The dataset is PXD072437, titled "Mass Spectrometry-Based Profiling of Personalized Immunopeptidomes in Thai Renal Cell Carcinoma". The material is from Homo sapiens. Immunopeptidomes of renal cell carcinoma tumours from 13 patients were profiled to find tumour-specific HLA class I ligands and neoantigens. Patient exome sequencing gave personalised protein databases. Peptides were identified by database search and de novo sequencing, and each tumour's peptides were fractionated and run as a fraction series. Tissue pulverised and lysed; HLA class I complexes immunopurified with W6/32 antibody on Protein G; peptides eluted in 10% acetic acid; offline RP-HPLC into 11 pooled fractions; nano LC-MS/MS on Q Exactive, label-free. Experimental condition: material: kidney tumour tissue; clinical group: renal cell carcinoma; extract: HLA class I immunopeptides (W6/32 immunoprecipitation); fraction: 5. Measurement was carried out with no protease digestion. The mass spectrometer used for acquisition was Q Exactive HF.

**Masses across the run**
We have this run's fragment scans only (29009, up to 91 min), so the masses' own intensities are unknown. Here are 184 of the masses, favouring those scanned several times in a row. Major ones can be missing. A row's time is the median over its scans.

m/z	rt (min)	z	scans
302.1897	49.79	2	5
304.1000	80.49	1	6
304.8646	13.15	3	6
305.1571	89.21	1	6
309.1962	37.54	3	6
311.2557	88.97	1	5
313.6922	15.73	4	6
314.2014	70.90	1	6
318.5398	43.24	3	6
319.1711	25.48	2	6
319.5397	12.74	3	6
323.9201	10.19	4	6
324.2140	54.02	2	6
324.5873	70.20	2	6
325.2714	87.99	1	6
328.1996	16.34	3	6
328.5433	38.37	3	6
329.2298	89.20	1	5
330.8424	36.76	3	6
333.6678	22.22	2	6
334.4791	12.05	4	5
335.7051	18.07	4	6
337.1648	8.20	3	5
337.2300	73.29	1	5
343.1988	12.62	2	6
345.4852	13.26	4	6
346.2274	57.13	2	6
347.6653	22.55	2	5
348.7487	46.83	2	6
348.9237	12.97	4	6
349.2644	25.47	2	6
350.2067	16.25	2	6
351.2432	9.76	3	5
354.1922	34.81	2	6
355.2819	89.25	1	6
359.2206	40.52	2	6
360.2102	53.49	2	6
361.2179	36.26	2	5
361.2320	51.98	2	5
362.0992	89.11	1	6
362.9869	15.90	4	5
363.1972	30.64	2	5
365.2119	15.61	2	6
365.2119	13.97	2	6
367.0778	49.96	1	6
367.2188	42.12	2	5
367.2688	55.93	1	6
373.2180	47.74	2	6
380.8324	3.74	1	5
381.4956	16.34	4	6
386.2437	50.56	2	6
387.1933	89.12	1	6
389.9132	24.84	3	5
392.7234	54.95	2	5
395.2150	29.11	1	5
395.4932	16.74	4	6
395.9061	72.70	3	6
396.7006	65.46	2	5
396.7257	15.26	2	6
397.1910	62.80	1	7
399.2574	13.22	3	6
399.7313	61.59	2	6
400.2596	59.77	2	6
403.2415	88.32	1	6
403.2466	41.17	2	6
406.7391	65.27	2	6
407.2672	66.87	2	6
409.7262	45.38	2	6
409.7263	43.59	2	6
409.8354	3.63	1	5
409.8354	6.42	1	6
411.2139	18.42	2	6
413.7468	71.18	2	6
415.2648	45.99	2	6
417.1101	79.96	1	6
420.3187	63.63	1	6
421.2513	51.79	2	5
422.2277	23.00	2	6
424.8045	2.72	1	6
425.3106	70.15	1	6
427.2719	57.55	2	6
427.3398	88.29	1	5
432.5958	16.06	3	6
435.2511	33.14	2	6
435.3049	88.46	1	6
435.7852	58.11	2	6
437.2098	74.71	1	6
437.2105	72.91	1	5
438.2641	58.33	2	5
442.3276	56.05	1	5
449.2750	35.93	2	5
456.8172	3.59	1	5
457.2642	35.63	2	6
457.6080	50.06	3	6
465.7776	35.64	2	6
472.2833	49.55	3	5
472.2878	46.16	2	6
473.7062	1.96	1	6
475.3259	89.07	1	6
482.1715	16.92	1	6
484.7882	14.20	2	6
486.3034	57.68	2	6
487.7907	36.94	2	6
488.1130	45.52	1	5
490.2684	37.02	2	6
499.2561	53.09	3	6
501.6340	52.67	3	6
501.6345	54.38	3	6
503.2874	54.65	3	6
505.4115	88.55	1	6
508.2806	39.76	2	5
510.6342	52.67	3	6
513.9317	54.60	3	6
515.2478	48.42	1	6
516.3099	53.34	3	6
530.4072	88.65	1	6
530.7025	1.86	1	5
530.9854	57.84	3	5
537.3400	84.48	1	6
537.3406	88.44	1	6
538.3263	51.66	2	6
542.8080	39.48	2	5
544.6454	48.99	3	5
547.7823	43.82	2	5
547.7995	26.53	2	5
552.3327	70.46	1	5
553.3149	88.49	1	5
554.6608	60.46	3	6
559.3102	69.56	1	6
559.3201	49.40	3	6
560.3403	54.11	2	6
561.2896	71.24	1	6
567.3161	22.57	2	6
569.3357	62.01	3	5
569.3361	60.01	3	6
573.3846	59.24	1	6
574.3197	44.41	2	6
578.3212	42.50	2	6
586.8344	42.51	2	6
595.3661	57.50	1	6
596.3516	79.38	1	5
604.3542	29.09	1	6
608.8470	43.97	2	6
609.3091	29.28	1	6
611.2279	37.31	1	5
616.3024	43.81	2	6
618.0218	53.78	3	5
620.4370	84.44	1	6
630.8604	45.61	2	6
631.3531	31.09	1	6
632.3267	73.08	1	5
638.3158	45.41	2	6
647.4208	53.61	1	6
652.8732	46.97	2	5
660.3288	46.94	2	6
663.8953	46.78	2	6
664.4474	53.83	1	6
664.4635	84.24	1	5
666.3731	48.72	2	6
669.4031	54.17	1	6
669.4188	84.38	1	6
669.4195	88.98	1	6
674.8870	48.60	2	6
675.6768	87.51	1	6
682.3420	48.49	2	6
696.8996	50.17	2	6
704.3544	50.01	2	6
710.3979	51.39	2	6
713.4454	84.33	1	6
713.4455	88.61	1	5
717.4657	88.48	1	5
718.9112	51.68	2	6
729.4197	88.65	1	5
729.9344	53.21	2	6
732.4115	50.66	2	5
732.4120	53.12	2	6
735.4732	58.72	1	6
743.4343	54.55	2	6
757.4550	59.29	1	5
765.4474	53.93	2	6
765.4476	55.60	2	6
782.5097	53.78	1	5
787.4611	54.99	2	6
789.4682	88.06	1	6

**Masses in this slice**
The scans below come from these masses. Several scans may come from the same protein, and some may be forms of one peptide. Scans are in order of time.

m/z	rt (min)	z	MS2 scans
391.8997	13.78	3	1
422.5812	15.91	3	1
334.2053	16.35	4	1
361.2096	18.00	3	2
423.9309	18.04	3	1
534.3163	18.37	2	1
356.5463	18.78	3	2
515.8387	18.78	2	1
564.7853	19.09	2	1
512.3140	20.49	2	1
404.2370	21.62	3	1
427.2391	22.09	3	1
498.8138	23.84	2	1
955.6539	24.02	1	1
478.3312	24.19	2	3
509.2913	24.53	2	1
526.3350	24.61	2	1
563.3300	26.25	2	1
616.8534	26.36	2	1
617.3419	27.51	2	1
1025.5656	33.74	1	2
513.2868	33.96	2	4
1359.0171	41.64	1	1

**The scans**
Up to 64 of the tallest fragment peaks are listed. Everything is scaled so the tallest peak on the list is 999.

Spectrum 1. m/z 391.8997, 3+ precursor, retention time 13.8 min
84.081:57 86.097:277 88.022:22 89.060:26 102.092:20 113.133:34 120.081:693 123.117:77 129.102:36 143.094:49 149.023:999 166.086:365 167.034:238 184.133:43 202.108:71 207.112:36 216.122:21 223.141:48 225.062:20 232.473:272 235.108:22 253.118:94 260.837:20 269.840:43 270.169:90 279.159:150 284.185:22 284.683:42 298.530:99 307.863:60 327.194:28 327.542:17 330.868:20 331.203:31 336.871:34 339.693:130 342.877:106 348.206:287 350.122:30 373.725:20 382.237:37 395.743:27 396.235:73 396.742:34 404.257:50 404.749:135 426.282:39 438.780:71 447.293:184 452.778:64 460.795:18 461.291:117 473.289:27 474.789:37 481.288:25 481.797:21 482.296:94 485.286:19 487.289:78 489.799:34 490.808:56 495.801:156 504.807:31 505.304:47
Ion assignments: y1+ +F = 166.09; y2+ +S = 253.12; b5++ = 348.21; b6++ +I = 404.75; b7++ +L = 461.29; b8++ +S = 504.81; y2-H2O+ = 235.11; b5-NH3++ = 339.69; b6-H2O++ = 395.74; b6-NH3++ = 396.24; b7-NH3++ = 452.78; b8-H2O++ = 495.80; Imm-L/I = 86.10; Imm-F = 120.08
Sequence: RRRPEILSF
Assignment confidence: 0.95
Other possibilities: -

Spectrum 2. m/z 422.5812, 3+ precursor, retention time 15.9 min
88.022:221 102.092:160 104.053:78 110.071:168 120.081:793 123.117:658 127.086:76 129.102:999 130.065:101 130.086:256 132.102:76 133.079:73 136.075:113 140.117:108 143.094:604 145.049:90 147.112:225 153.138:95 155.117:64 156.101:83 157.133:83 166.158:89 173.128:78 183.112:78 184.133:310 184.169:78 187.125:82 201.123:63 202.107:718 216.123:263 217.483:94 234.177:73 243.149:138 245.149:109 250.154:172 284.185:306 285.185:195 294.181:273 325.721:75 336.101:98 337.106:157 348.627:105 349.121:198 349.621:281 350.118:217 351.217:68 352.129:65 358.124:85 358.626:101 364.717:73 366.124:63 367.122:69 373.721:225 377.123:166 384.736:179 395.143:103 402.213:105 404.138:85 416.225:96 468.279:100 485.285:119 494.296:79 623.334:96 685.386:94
Ion assignments: y1+ +K = 147.11; y2+ +F = 294.18; y4+ +SI = 494.30; y5+ +E = 623.33; y8++ +KAL = 468.28; y1-H2O+ = 129.10; y1-NH3+ = 130.09; b2-NH3+ = 183.11; Imm-M = 104.05; Imm-F = 120.08
Sequence: KAMKALESIFK
Assignment confidence: 0.99
Other possibilities: -

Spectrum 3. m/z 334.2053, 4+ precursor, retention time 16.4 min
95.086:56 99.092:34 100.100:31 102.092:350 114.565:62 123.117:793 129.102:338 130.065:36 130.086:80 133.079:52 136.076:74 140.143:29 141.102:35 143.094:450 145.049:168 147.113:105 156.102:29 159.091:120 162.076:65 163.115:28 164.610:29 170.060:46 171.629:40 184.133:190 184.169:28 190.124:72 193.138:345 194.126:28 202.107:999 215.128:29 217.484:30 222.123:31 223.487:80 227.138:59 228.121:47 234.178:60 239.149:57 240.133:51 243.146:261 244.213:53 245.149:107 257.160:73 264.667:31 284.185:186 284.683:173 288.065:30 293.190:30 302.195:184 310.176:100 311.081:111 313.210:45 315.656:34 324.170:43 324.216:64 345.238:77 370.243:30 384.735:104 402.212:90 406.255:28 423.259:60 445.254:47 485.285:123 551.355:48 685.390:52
Ion assignments: y1+ +K = 147.11; y2+ +Y = 310.18; y3+ +I = 423.26; y4+ +K = 551.36; b2+ +KQ = 257.16; b3+ +I = 370.24; y1-H2O+ = 129.10; y1-NH3+ = 130.09; b2-H2O+ = 239.15; b2-NH3+ = 240.13; Imm-Y = 136.08; Imm-W = 159.09
Sequence: KQINLWKIYK
Assignment confidence: 0.90
Other possibilities: -

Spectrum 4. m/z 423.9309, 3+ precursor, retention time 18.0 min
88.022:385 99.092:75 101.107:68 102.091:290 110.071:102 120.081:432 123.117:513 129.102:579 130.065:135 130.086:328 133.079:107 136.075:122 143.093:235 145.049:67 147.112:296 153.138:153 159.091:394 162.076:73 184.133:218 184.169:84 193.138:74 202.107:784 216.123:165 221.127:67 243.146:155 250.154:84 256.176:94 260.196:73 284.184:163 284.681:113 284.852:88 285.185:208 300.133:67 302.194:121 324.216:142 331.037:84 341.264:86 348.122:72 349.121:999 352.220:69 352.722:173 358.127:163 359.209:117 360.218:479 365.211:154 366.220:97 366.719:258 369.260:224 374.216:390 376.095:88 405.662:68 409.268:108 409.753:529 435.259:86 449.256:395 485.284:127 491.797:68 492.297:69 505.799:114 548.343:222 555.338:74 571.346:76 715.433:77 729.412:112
Ion assignments: y1+ +K = 147.11; y2+ +L = 260.20; b2+ +RV = 256.18; b3+ +L = 369.26; b4+ +W = 555.34; b7++ +ADR = 449.26; b8++ +L = 505.80; y1-H2O+ = 129.10; y1-NH3+ = 130.09; b2-NH3++ = 120.08; a3+ = 341.26; Imm-K = 101.11; Imm-W = 159.09
Sequence: RVLWADRLLK
Assignment confidence: 0.99
Other possibilities: -

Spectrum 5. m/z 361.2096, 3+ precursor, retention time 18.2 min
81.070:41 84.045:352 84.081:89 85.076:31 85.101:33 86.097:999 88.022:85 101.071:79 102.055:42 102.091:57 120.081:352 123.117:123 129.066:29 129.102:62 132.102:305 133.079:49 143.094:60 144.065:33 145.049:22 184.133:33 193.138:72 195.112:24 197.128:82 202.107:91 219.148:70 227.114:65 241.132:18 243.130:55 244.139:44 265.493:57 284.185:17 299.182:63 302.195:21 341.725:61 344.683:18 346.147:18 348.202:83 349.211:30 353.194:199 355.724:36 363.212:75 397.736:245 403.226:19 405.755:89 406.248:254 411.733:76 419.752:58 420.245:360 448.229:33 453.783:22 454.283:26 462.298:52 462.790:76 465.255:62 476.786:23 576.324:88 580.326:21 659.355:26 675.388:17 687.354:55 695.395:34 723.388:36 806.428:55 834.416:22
Ion assignments: y1+ +L = 132.10; b2+ +SR = 244.14; b4+ +FG = 448.23; b5+ +K = 576.32; b6+ +F = 723.39; b7++ +V = 411.73; y2-NH3+ = 243.13; b2-NH3+ = 227.11; b6-H2O++ = 353.19; a3+ = 363.21; a6+ = 695.40; Imm-Q-NH3 = 84.05; Imm-K-NH3 = 84.08; Imm-L/I = 86.10; Imm-Q = 101.07; Imm-F = 120.08
Sequence: SRFGKFVQL
Assignment confidence: 0.99
Other possibilities: -

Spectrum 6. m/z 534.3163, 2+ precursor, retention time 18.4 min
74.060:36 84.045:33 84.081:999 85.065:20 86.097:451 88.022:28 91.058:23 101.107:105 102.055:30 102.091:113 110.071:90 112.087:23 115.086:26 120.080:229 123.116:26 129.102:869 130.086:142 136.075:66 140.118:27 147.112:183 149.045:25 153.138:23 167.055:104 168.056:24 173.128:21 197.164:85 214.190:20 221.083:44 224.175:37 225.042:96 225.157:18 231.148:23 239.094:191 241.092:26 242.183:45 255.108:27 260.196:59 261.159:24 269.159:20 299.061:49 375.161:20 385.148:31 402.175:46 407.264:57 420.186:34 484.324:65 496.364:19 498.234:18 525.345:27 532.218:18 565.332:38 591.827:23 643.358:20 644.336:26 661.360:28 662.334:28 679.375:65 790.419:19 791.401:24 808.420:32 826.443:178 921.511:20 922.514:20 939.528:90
Ion assignments: y1+ +K = 147.11; y2+ +L = 260.20; y3+ +F = 407.26; y5+ +GT = 565.33; y6+ +N = 679.38; y7+ +F = 826.44; y8+ +L = 939.53; b2+ +KL = 242.18; b6+ = 661.36; b8+ +FL = 921.51; y1-H2O+ = 129.10; y1-NH3+ = 130.09; b2-H2O+ = 224.18; b2-NH3+ = 225.16; b6-H2O+ = 643.36; b6-NH3+ = 644.34; b7-H2O+ = 790.42; b7-NH3+ = 791.40; a1+ = 101.11; a2+ = 214.19; FNGT internal = 420.19; Imm-T = 74.06; Imm-K-NH3 = 84.08; Imm-L/I = 86.10; Imm-F = 120.08; b8+ M+1 = 922.51
Sequence: KLFNGTFLK
Assignment confidence: 0.99
Other possibilities: -

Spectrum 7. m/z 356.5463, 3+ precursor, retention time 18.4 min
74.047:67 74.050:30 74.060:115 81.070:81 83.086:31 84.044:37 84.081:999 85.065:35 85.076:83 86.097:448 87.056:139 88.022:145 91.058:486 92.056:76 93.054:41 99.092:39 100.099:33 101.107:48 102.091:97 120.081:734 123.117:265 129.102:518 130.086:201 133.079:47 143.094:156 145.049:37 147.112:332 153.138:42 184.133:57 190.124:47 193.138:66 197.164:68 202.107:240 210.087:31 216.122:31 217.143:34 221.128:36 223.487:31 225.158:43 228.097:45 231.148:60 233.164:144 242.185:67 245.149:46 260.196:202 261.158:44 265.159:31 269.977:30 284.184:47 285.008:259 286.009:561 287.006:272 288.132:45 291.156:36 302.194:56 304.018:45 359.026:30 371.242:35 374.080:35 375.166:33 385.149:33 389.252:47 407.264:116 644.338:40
Same neutral mass as scan 6, in a different charge state and at about the same time. Recurring here: that scan's b2+, y1+, y2+ and y3+.
Ion assignments: y1+ +K = 147.11; y1++ = 74.06; y2+ +L = 260.20; y3+ +F = 407.26; b2+ +KL = 242.19; b3+ +F = 389.25; y1-H2O+ = 129.10; y1-NH3+ = 130.09; b2-NH3+ = 225.16; b3-H2O+ = 371.24; b6-NH3+ = 644.34; a1+ = 101.11; Imm-K-NH3 = 84.08; Imm-L/I = 86.10; Imm-N = 87.06; Imm-F = 120.08
Sequence: KLFNGTFLK
Assignment confidence: 0.98
Other possibilities: -

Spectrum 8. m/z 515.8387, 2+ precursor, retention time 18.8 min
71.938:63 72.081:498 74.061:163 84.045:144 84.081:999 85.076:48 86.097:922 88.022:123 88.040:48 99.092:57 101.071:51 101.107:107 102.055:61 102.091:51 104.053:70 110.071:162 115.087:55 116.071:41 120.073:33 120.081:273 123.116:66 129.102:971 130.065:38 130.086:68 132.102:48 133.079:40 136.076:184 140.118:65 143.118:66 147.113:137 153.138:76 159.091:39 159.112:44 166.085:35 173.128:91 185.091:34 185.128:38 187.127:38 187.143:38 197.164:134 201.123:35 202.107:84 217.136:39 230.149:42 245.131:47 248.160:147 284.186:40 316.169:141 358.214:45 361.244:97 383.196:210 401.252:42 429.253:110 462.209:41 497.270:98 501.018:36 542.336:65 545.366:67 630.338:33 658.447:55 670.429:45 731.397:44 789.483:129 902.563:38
Ion assignments: y1+ +K = 147.11; y2+ +T = 248.16; y3+ +I = 361.24; y5+ +AI = 545.37; y6+ +L = 658.45; y7+ +M = 789.48; y8+ +I = 902.56; b6+ = 670.43; y1-H2O+ = 129.10; y1-NH3+ = 130.09; y2-H2O+ = 230.15; a1+ = 101.11; MLA internal = 316.17; IML internal = 358.21; IMLA internal = 429.25; Imm-T = 74.06; Imm-K-NH3 = 84.08; Imm-L/I = 86.10; Imm-M = 104.05
Sequence: KIMLAIITK
Assignment confidence: 0.99
Other possibilities: -

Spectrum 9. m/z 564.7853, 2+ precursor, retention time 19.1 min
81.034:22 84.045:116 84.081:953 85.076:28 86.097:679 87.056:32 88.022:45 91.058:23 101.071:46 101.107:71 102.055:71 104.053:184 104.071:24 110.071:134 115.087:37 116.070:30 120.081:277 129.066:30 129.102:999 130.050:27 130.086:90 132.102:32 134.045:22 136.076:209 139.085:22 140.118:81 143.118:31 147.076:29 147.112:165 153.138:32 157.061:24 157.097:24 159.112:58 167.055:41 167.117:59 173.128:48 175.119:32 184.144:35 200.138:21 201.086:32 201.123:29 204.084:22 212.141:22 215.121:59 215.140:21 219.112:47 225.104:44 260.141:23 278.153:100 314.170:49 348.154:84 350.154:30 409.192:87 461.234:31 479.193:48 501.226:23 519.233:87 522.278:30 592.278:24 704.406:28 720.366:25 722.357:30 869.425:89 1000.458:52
Ion assignments: y1+ +K = 147.11; y2+ +M = 278.15; y3+ +M = 409.19; y4+ +I = 522.28; y6+ +AE = 722.36; y7+ +F = 869.43; y8+ +M = 1000.46; b2+ +KM = 260.14; b6+ = 720.37; y1-H2O+ = 129.10; y1-NH3+ = 130.09; a1+ = 101.11; AEI internal = 314.17; FAE internal = 348.15; MFA internal = 350.15; MFAE internal = 479.19; Imm-E-H2O = 84.05; Imm-K-NH3 = 84.08; Imm-L/I = 86.10; Imm-E = 102.06; Imm-M = 104.05; Imm-F = 120.08
Sequence: KMFAEIMMK
Assignment confidence: 0.99
Other possibilities: -

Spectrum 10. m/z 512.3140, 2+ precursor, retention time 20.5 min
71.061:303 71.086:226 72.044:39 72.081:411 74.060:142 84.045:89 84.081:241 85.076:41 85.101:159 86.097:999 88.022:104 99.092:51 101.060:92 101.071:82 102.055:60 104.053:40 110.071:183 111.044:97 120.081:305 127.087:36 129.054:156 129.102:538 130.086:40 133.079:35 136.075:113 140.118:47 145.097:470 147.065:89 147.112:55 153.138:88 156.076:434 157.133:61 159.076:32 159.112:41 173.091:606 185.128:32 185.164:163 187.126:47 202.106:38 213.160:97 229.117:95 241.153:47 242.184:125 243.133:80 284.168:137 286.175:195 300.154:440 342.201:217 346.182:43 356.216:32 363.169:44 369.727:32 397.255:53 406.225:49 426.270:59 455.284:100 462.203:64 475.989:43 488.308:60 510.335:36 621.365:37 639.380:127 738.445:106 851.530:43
Ion assignments: y1+ +H = 156.08; y2+ +K = 284.17; y3+ +L = 397.26; y4+ +L = 510.34; y5+ +E = 639.38; y6+ +V = 738.45; y6++ = 369.73; y7+ +L = 851.53; y7++ = 426.27; b2+ +TA = 173.09; b3+ +L = 286.18; y5-H2O+ = 621.37; a1+ = 74.06; a2+ = 145.10; AL-CO internal = 157.13; AL internal = 185.13; LV-CO internal = 185.16; LV internal = 213.16; VE internal = 229.12; LK internal = 242.18; EL internal = 243.13; LVE internal = 342.20; ELL internal = 356.22; LVEL internal = 455.28; Imm-V = 72.08; Imm-E-H2O = 84.05; Imm-K-NH3 = 84.08; Imm-L/I = 86.10; Imm-E = 102.06; Imm-H = 110.07
Sequence: TALVELLKH
Assignment confidence: 0.99
Other possibilities: -

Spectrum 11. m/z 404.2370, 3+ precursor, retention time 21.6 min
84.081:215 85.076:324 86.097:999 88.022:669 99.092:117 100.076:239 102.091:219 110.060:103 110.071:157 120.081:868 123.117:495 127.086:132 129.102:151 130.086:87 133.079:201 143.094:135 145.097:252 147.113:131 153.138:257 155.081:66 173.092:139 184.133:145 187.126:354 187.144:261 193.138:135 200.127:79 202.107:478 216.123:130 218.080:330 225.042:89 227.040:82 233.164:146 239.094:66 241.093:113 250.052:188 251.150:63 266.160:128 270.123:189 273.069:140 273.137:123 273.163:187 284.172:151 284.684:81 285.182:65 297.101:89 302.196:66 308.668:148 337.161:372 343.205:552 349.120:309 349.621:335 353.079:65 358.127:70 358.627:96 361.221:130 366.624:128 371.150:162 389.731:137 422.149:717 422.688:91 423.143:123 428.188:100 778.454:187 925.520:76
Ion assignments: y1+ +K = 147.11; y2+ +H = 284.17; y6++ = 361.22; y7+ +G = 778.45; y7++ = 389.73; y8+ +F = 925.52; b2+ +AT = 173.09; y1-H2O+ = 129.10; y1-NH3+ = 130.09; y2-H2O+ = 266.16; b2-H2O+ = 155.08; a2+ = 145.10; Imm-K-NH3 = 84.08; Imm-L/I = 86.10; Imm-H = 110.07; Imm-F = 120.08
Sequence: ATIFGPNLLHK
Assignment confidence: 0.99
Other possibilities: -

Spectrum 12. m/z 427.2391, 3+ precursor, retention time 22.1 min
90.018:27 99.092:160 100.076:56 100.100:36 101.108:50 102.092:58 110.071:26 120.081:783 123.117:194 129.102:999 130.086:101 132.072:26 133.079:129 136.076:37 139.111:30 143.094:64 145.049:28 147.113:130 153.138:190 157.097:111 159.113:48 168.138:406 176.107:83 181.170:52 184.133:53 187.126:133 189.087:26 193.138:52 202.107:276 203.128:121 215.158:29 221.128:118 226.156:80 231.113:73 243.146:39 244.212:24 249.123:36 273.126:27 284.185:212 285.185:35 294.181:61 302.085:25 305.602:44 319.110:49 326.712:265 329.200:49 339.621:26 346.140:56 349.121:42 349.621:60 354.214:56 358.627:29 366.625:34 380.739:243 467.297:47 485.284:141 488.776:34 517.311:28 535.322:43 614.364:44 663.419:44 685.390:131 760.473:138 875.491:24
Ion assignments: y1+ +K = 147.11; y2+ +F = 294.18; y4+ +QI = 535.32; y5+ +K = 663.42; y6+ +P = 760.47; y6++ = 380.74; y7+ +D = 875.49; y8++ +T = 488.78; b2+ +GV = 157.10; y1-NH3+ = 130.09; y4-H2O+ = 517.31; a2+ = 129.10; PKQ internal = 354.21; PKQI internal = 467.30; PKQIF internal = 614.36; Imm-K = 101.11; Imm-F = 120.08
Sequence: GVFTDPKQIFK
Assignment confidence: 0.99
Other possibilities: -

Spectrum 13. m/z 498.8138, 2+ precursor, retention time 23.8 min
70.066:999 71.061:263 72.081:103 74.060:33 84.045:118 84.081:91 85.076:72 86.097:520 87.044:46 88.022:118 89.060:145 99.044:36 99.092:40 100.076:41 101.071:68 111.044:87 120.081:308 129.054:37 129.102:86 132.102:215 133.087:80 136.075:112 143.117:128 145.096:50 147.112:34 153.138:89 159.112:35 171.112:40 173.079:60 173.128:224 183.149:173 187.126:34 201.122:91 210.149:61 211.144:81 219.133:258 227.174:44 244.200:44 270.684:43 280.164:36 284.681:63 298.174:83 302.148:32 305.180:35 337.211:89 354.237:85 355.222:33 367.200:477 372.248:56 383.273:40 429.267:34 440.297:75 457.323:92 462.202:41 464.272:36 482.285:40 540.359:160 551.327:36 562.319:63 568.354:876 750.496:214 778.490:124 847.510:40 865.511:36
Ion assignments: y1+ +I = 132.10; y2+ +S = 219.13; y4+ +PL = 429.27; b3+ +RIL = 383.27; b4+ +G = 440.30; b5+ +Q = 568.35; b5++ = 284.68; b7+ +PL = 778.49; y2-H2O+ = 201.12; b5-NH3+ = 551.33; b8-H2O+ = 847.51; a5+ = 540.36; a7+ = 750.50; LG-CO internal = 143.12; LG internal = 171.11; PL-CO internal = 183.15; PL internal = 211.14; IL internal = 227.17; PLS-H2O internal = 280.16; PLS internal = 298.17; Imm-P = 70.07; Imm-Q-NH3 = 84.05; Imm-L/I = 86.10; Imm-Q = 101.07
Sequence: RILGQPLSI
Assignment confidence: 0.99
Other possibilities: -

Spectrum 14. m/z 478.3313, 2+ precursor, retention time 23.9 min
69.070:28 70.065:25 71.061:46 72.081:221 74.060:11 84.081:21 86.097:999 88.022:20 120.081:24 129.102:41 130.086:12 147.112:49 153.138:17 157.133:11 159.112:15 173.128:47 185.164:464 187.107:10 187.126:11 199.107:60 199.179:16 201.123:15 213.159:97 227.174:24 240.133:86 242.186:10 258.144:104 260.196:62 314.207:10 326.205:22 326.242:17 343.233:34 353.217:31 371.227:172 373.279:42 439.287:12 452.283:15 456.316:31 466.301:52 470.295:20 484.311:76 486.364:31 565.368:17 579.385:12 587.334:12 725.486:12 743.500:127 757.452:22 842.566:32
Ion assignments: y1+ +K = 147.11; y2+ +I = 260.20; y3+ +I = 373.28; y4+ +L = 486.36; y7+ +GTV = 743.50; y8+ +V = 842.57; b2+ +IV = 213.16; b4+ +GT = 371.23; b5+ +V = 470.30; y1-H2O+ = 129.10; y1-NH3+ = 130.09; y7-H2O+ = 725.49; b4-H2O+ = 353.22; b5-H2O+ = 452.28; b6-H2O+ = 565.37; a2+ = 185.16; a3+ = 242.19; a4+ = 343.23; TV-CO internal = 173.13; LI-CO internal = 199.18; TV internal = 201.12; LI internal = 227.17; VGT-H2O internal = 240.13; VGT internal = 258.14; TVL internal = 314.21; VLI internal = 326.24; Imm-V = 72.08; Imm-T = 74.06; Imm-K-NH3 = 84.08; Imm-L/I = 86.10
Sequence: IVGTVLIIK
Assignment confidence: 0.99
Other possibilities: -

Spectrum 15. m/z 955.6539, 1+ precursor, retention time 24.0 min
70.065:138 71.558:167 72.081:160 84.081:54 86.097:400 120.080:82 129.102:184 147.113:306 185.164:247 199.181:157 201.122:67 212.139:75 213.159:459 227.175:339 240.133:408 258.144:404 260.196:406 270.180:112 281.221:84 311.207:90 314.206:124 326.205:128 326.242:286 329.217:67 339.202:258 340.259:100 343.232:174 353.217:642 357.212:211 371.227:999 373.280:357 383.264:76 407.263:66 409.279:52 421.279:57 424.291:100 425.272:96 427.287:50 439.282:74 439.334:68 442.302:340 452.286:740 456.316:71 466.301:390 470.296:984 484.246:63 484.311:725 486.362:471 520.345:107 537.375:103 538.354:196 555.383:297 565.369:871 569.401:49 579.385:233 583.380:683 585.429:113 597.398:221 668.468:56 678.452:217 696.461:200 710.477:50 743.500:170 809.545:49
The same neutral mass as scan 14, in a different charge state and at about the same time. Recurring here: scan 14's b2+, b4+, b5+, y1+, y2+, y3+, y4+ and y7+.
Ion assignments: y1+ +K = 147.11; y2+ +I = 260.20; y3+ +I = 373.28; y4+ +L = 486.36; y5+ +V = 585.43; y7+ +GT = 743.50; b2+ +IV = 213.16; b3+ +G = 270.18; b4+ +T = 371.23; b5+ +V = 470.30; b6+ +L = 583.38; b7+ +I = 696.46; b8+ +I = 809.55; y1-H2O+ = 129.10; y6-H2O+ = 668.47; b4-H2O+ = 353.22; b5-H2O+ = 452.29; b6-H2O+ = 565.37; b7-H2O+ = 678.45; a2+ = 185.16; a4+ = 343.23; a5+ = 442.30; a6+ = 555.38; LI-CO internal = 199.18; TV internal = 201.12; LI internal = 227.18; VGT-H2O internal = 240.13; VGT internal = 258.14; TVL internal = 314.21; VLI internal = 326.24; LII internal = 340.26; VGTV internal = 357.21; TVLI internal = 427.29; Imm-V = 72.08; Imm-K-NH3 = 84.08; Imm-L/I = 86.10
Sequence: IVGTVLIIK
Assignment confidence: 0.99
Other possibilities: -

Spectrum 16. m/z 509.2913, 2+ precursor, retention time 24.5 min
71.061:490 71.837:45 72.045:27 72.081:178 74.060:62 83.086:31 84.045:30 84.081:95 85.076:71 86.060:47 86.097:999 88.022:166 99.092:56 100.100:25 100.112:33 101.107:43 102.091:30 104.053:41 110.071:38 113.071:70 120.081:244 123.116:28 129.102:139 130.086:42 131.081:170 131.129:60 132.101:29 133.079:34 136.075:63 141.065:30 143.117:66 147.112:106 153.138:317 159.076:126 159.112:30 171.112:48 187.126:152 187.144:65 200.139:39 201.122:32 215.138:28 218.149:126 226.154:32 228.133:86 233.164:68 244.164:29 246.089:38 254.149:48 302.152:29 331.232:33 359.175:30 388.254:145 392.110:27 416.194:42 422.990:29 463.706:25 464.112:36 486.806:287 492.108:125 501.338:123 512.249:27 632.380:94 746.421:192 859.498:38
Ion assignments: y1+ +K = 147.11; y2+ +A = 218.15; y3+ +L = 331.23; y4+ +G = 388.25; y5+ +L = 501.34; y6+ +M = 632.38; y7+ +N = 746.42; y8+ +L = 859.50; b2+ +GT = 159.08; y1-H2O+ = 129.10; y1-NH3+ = 130.09; y2-H2O+ = 200.14; y2-NH3+ = 201.12; b2-H2O+ = 141.07; b3-H2O+ = 254.15; a2+ = 131.08; a3+ = 244.16; MLG internal = 302.15; LNM internal = 359.18; NMLG internal = 416.19; Imm-T = 74.06; Imm-K-NH3 = 84.08; Imm-L/I = 86.10; Imm-K = 101.11; Imm-M = 104.05
Sequence: GTLNMLGLAK
Assignment confidence: 0.99
Other possibilities: -

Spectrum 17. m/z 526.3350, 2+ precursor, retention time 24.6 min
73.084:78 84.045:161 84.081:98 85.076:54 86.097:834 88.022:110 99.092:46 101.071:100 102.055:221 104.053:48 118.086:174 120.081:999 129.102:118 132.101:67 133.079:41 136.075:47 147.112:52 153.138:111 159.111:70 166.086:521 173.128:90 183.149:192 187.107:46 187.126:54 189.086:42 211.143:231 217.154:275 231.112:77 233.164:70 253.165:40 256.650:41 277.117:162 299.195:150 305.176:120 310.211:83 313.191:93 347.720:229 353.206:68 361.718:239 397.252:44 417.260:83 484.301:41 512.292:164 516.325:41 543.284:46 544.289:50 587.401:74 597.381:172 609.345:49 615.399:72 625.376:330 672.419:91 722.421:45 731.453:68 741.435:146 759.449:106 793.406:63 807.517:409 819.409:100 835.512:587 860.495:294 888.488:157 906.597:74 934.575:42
Ion assignments: y1+ +V = 118.09; y2+ +V = 217.15; b4+ = 512.29; b4++ = 256.65; b5+ +L = 625.38; b5++ = 313.19; b6+ +P = 722.42; b6++ = 361.72; b7+ +L = 835.51; b8+ +V = 934.58; b2-NH3+ = 253.17; b6-NH3++ = 353.21; a4+ = 484.30; a5+ = 597.38; a7+ = 807.52; PLV internal = 310.21; Imm-Q-NH3 = 84.05; Imm-L/I = 86.10; Imm-Q = 101.07
Sequence: IRNQLPLVV
Assignment confidence: 0.98
Other possibilities: -

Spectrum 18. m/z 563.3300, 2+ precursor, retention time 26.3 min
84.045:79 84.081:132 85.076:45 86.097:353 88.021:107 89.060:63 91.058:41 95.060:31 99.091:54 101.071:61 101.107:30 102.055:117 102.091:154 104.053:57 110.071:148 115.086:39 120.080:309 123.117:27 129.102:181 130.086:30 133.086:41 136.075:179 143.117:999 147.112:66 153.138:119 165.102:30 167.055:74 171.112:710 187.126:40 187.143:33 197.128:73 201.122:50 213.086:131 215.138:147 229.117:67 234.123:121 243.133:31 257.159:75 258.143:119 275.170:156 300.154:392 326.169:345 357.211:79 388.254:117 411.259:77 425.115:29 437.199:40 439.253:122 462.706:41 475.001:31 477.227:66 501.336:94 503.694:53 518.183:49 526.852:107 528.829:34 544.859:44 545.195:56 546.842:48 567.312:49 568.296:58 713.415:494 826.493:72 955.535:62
Ion assignments: y1+ +K = 147.11; y2+ +Q = 275.17; y3+ +I = 388.25; y4+ +L = 501.34; y6+ +PD = 713.42; y6++ = 357.21; y7+ +I = 826.49; y8+ +E = 955.54; b2+ +AV = 171.11; b3+ +E = 300.15; y1-H2O+ = 129.10; y1-NH3+ = 130.09; y2-H2O+ = 257.16; y2-NH3+ = 258.14; a2+ = 143.12; VE-CO internal = 201.12; PD internal = 213.09; EI-CO internal = 215.14; VE internal = 229.12; EI internal = 243.13; IPD internal = 326.17; VEIP internal = 439.25; PDLIQ internal = 567.31; Imm-E-H2O = 84.05; Imm-K-NH3 = 84.08; Imm-L/I = 86.10; Imm-Q = 101.07; Imm-K = 101.11; Imm-E = 102.06
Sequence: AVEIPDLIQK
Assignment confidence: 0.99
Other possibilities: -

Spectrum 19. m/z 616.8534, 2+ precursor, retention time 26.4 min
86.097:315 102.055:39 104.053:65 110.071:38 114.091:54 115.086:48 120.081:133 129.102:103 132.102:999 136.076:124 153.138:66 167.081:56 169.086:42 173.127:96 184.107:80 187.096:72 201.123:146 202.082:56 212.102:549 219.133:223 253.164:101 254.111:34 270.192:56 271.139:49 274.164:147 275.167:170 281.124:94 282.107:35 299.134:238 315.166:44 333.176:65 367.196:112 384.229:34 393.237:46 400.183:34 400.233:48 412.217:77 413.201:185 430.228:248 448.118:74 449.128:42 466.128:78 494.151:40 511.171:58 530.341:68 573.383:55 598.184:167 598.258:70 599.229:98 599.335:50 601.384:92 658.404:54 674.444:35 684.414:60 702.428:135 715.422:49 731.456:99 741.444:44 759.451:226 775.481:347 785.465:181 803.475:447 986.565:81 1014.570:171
Ion assignments: y1+ +L = 132.10; y2+ +S = 219.13; y3+ +N = 333.18; y4+ +P = 430.23; b2+ +LR = 270.19; b4+ +FL = 530.34; b5+ +A = 601.38; b6+ +T = 702.43; b7+ +T = 803.48; b9+ +PN = 1014.57; y1-H2O+ = 114.09; y2-H2O+ = 201.12; y3-H2O+ = 315.17; y4-H2O+ = 412.22; y4-NH3+ = 413.20; b2-NH3+ = 253.16; b3-NH3+ = 400.23; b6-H2O+ = 684.41; b7-H2O+ = 785.47; b7-H2O++ = 393.24; a5+ = 573.38; a7+ = 775.48; PN-CO internal = 184.11; NS internal = 202.08; PN internal = 212.10; PNS-H2O internal = 281.12; PNS internal = 299.13; TPNS internal = 400.18; Imm-L/I = 86.10; Imm-F = 120.08
Sequence: LRFLATTPNSL
Assignment confidence: 0.99
Other possibilities: -

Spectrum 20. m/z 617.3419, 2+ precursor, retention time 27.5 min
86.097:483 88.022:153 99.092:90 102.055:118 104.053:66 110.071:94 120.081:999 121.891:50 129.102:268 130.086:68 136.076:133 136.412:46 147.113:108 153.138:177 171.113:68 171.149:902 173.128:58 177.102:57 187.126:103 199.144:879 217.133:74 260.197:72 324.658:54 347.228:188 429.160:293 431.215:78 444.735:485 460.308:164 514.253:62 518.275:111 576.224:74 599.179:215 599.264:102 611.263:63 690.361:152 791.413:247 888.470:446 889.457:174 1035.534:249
Ion assignments: y1+ +K = 147.11; y2+ +L = 260.20; y3+ +S = 347.23; y4+ +I = 460.31; y6+ +DD = 690.36; y7+ +T = 791.41; y8+ +P = 888.47; y8++ = 444.74; y9+ +F = 1035.53; y9++ = 518.28; b2+ +VV = 199.14; y1-H2O+ = 129.10; y1-NH3+ = 130.09; a2+ = 171.15; PTDD internal = 429.16; Imm-L/I = 86.10; Imm-F = 120.08
Sequence: VVFPTDDISLK
Assignment confidence: 0.99
Other possibilities: -

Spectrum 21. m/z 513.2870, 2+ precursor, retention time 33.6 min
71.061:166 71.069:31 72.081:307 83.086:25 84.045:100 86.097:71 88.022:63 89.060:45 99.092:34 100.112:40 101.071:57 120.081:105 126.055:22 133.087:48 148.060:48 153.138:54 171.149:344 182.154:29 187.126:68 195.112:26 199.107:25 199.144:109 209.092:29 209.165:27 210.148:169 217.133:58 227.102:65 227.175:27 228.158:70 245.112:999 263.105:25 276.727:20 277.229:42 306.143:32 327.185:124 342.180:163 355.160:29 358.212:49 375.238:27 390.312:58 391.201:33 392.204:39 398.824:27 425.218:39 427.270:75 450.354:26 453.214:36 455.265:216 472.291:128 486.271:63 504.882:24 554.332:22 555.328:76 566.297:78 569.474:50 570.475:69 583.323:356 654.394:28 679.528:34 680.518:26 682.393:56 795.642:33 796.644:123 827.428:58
Ion assignments: y1+ +E = 148.06; y2+ +P = 245.11; b2+ +PP = 195.11; b5+ +PPP = 486.27; b6+ +P = 583.32; b7+ +V = 682.39; y2-H2O+ = 227.10; a6+ = 555.33; a7+ = 654.39; Imm-V = 72.08; Imm-E-H2O = 84.05
Sequence: PPPPPPVVPE
Assignment confidence: 0.95
Other possibilities: -

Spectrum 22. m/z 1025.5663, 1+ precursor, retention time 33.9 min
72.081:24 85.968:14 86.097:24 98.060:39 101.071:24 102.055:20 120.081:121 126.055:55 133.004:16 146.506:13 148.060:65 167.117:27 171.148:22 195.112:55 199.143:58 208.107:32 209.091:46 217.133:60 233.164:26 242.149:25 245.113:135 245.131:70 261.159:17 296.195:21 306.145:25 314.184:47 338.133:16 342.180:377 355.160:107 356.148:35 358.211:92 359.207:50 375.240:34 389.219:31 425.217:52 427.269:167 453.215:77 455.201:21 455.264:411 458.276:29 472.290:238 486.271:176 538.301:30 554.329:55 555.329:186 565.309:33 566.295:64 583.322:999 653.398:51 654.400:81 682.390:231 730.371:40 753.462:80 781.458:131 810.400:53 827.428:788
The same neutral mass as scan 21, at another charge and at about the same time. Recurring here: scan 21's b2+, b5+, b6+, b7+, y1+ and y2+.
Ion assignments: y1+ +E = 148.06; y2+ +P = 245.11; b2+ +PP = 195.11; b4+ +PP = 389.22; b5+ +P = 486.27; b6+ +P = 583.32; b7+ +V = 682.39; b8+ +V = 781.46; b6-H2O+ = 565.31; a2+ = 167.12; a5+ = 458.28; a6+ = 555.33; a7+ = 654.40; a8+ = 753.46; Imm-V = 72.08; Imm-E = 102.06
Sequence: PPPPPPVVPE
Assignment confidence: 0.90
Other possibilities: PESRIVVPE (confidence 0.10)
Different peptides fit this precursor.
Looks chimeric with: VVPPFLQPE (1+, m/z 1025.57): b2+ = 199.14; b3+ = 296.20; b6+ = 653.40; y6+ = 730.37; y7+ = 827.43

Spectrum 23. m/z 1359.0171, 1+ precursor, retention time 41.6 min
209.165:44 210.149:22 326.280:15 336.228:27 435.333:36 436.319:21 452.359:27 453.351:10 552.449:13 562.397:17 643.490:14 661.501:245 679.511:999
Ion assignments: b4+ = 453.35; b6+ +LL = 679.51; b6-H2O+ = 661.50
Sequence: LLLLLLLLLLLP-[Amidated]
Assignment confidence: 0.60
Other possibilities: another sequence or form (confidence 0.40)

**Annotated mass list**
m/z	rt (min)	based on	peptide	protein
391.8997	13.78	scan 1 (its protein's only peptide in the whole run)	RRRPEILSF	INTS1 (rests on one peptide)
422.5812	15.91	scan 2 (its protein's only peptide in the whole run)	KAMKALESIFK	DOCK1 (rests on one peptide)
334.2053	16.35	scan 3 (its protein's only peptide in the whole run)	KQINLWKIYK	ARID5A (rests on one peptide)
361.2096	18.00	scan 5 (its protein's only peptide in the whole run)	SRFGKFVQL	MYO10 (rests on one peptide)
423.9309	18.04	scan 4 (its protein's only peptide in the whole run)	RVLWADRLLK	GLB1L (rests on one peptide)
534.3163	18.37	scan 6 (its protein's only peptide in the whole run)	KLFNGTFLK	CCZ1 (rests on one peptide)
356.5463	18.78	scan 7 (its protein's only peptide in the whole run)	KLFNGTFLK	CCZ1 (rests on one peptide)
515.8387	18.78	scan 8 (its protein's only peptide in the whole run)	KIMLAIITK	IRX4 (or a close relative) (rests on one peptide)
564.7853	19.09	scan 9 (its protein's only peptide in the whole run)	KMFAEIMMK	PRPF31 (rests on one peptide)
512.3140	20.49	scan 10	TALVELLKH	ALB of Bos taurus, a contaminant
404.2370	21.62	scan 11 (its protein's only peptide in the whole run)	ATIFGPNLLHK	ARHGAP6 (rests on one peptide)
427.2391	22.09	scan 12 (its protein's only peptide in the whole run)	GVFTDPKQIFK	TNFAIP6 (rests on one peptide)
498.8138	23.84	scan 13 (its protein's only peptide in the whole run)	RILGQPLSI	MRO (rests on one peptide)
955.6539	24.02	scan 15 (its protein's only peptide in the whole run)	IVGTVLIIK	HLA-DPA1 (rests on one peptide)
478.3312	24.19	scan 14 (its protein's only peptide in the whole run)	IVGTVLIIK	HLA-DPA1 (rests on one peptide)
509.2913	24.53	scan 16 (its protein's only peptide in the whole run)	GTLNMLGLAK	UXS1 (rests on one peptide)
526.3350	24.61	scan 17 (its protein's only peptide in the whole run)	IRNQLPLVV	ANKFY1 (rests on one peptide)
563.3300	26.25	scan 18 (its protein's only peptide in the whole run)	AVEIPDLIQK	UFC1 (rests on one peptide)
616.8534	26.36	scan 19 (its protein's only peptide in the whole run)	LRFLATTPNSL	FN1 (rests on one peptide)
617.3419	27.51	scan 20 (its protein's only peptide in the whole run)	VVFPTDDISLK	L1CAM (rests on one peptide)
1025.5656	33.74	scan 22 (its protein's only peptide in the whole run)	PPPPPPVVPE	ZNF628 (rests on one peptide)
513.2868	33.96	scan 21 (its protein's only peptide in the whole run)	PPPPPPVVPE	ZNF628 (rests on one peptide)
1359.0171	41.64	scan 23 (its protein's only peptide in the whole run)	LLLLLLLLLLLP-[Amidated] (uncertain)	PLXNA1, if the peptide is right (rests on one peptide)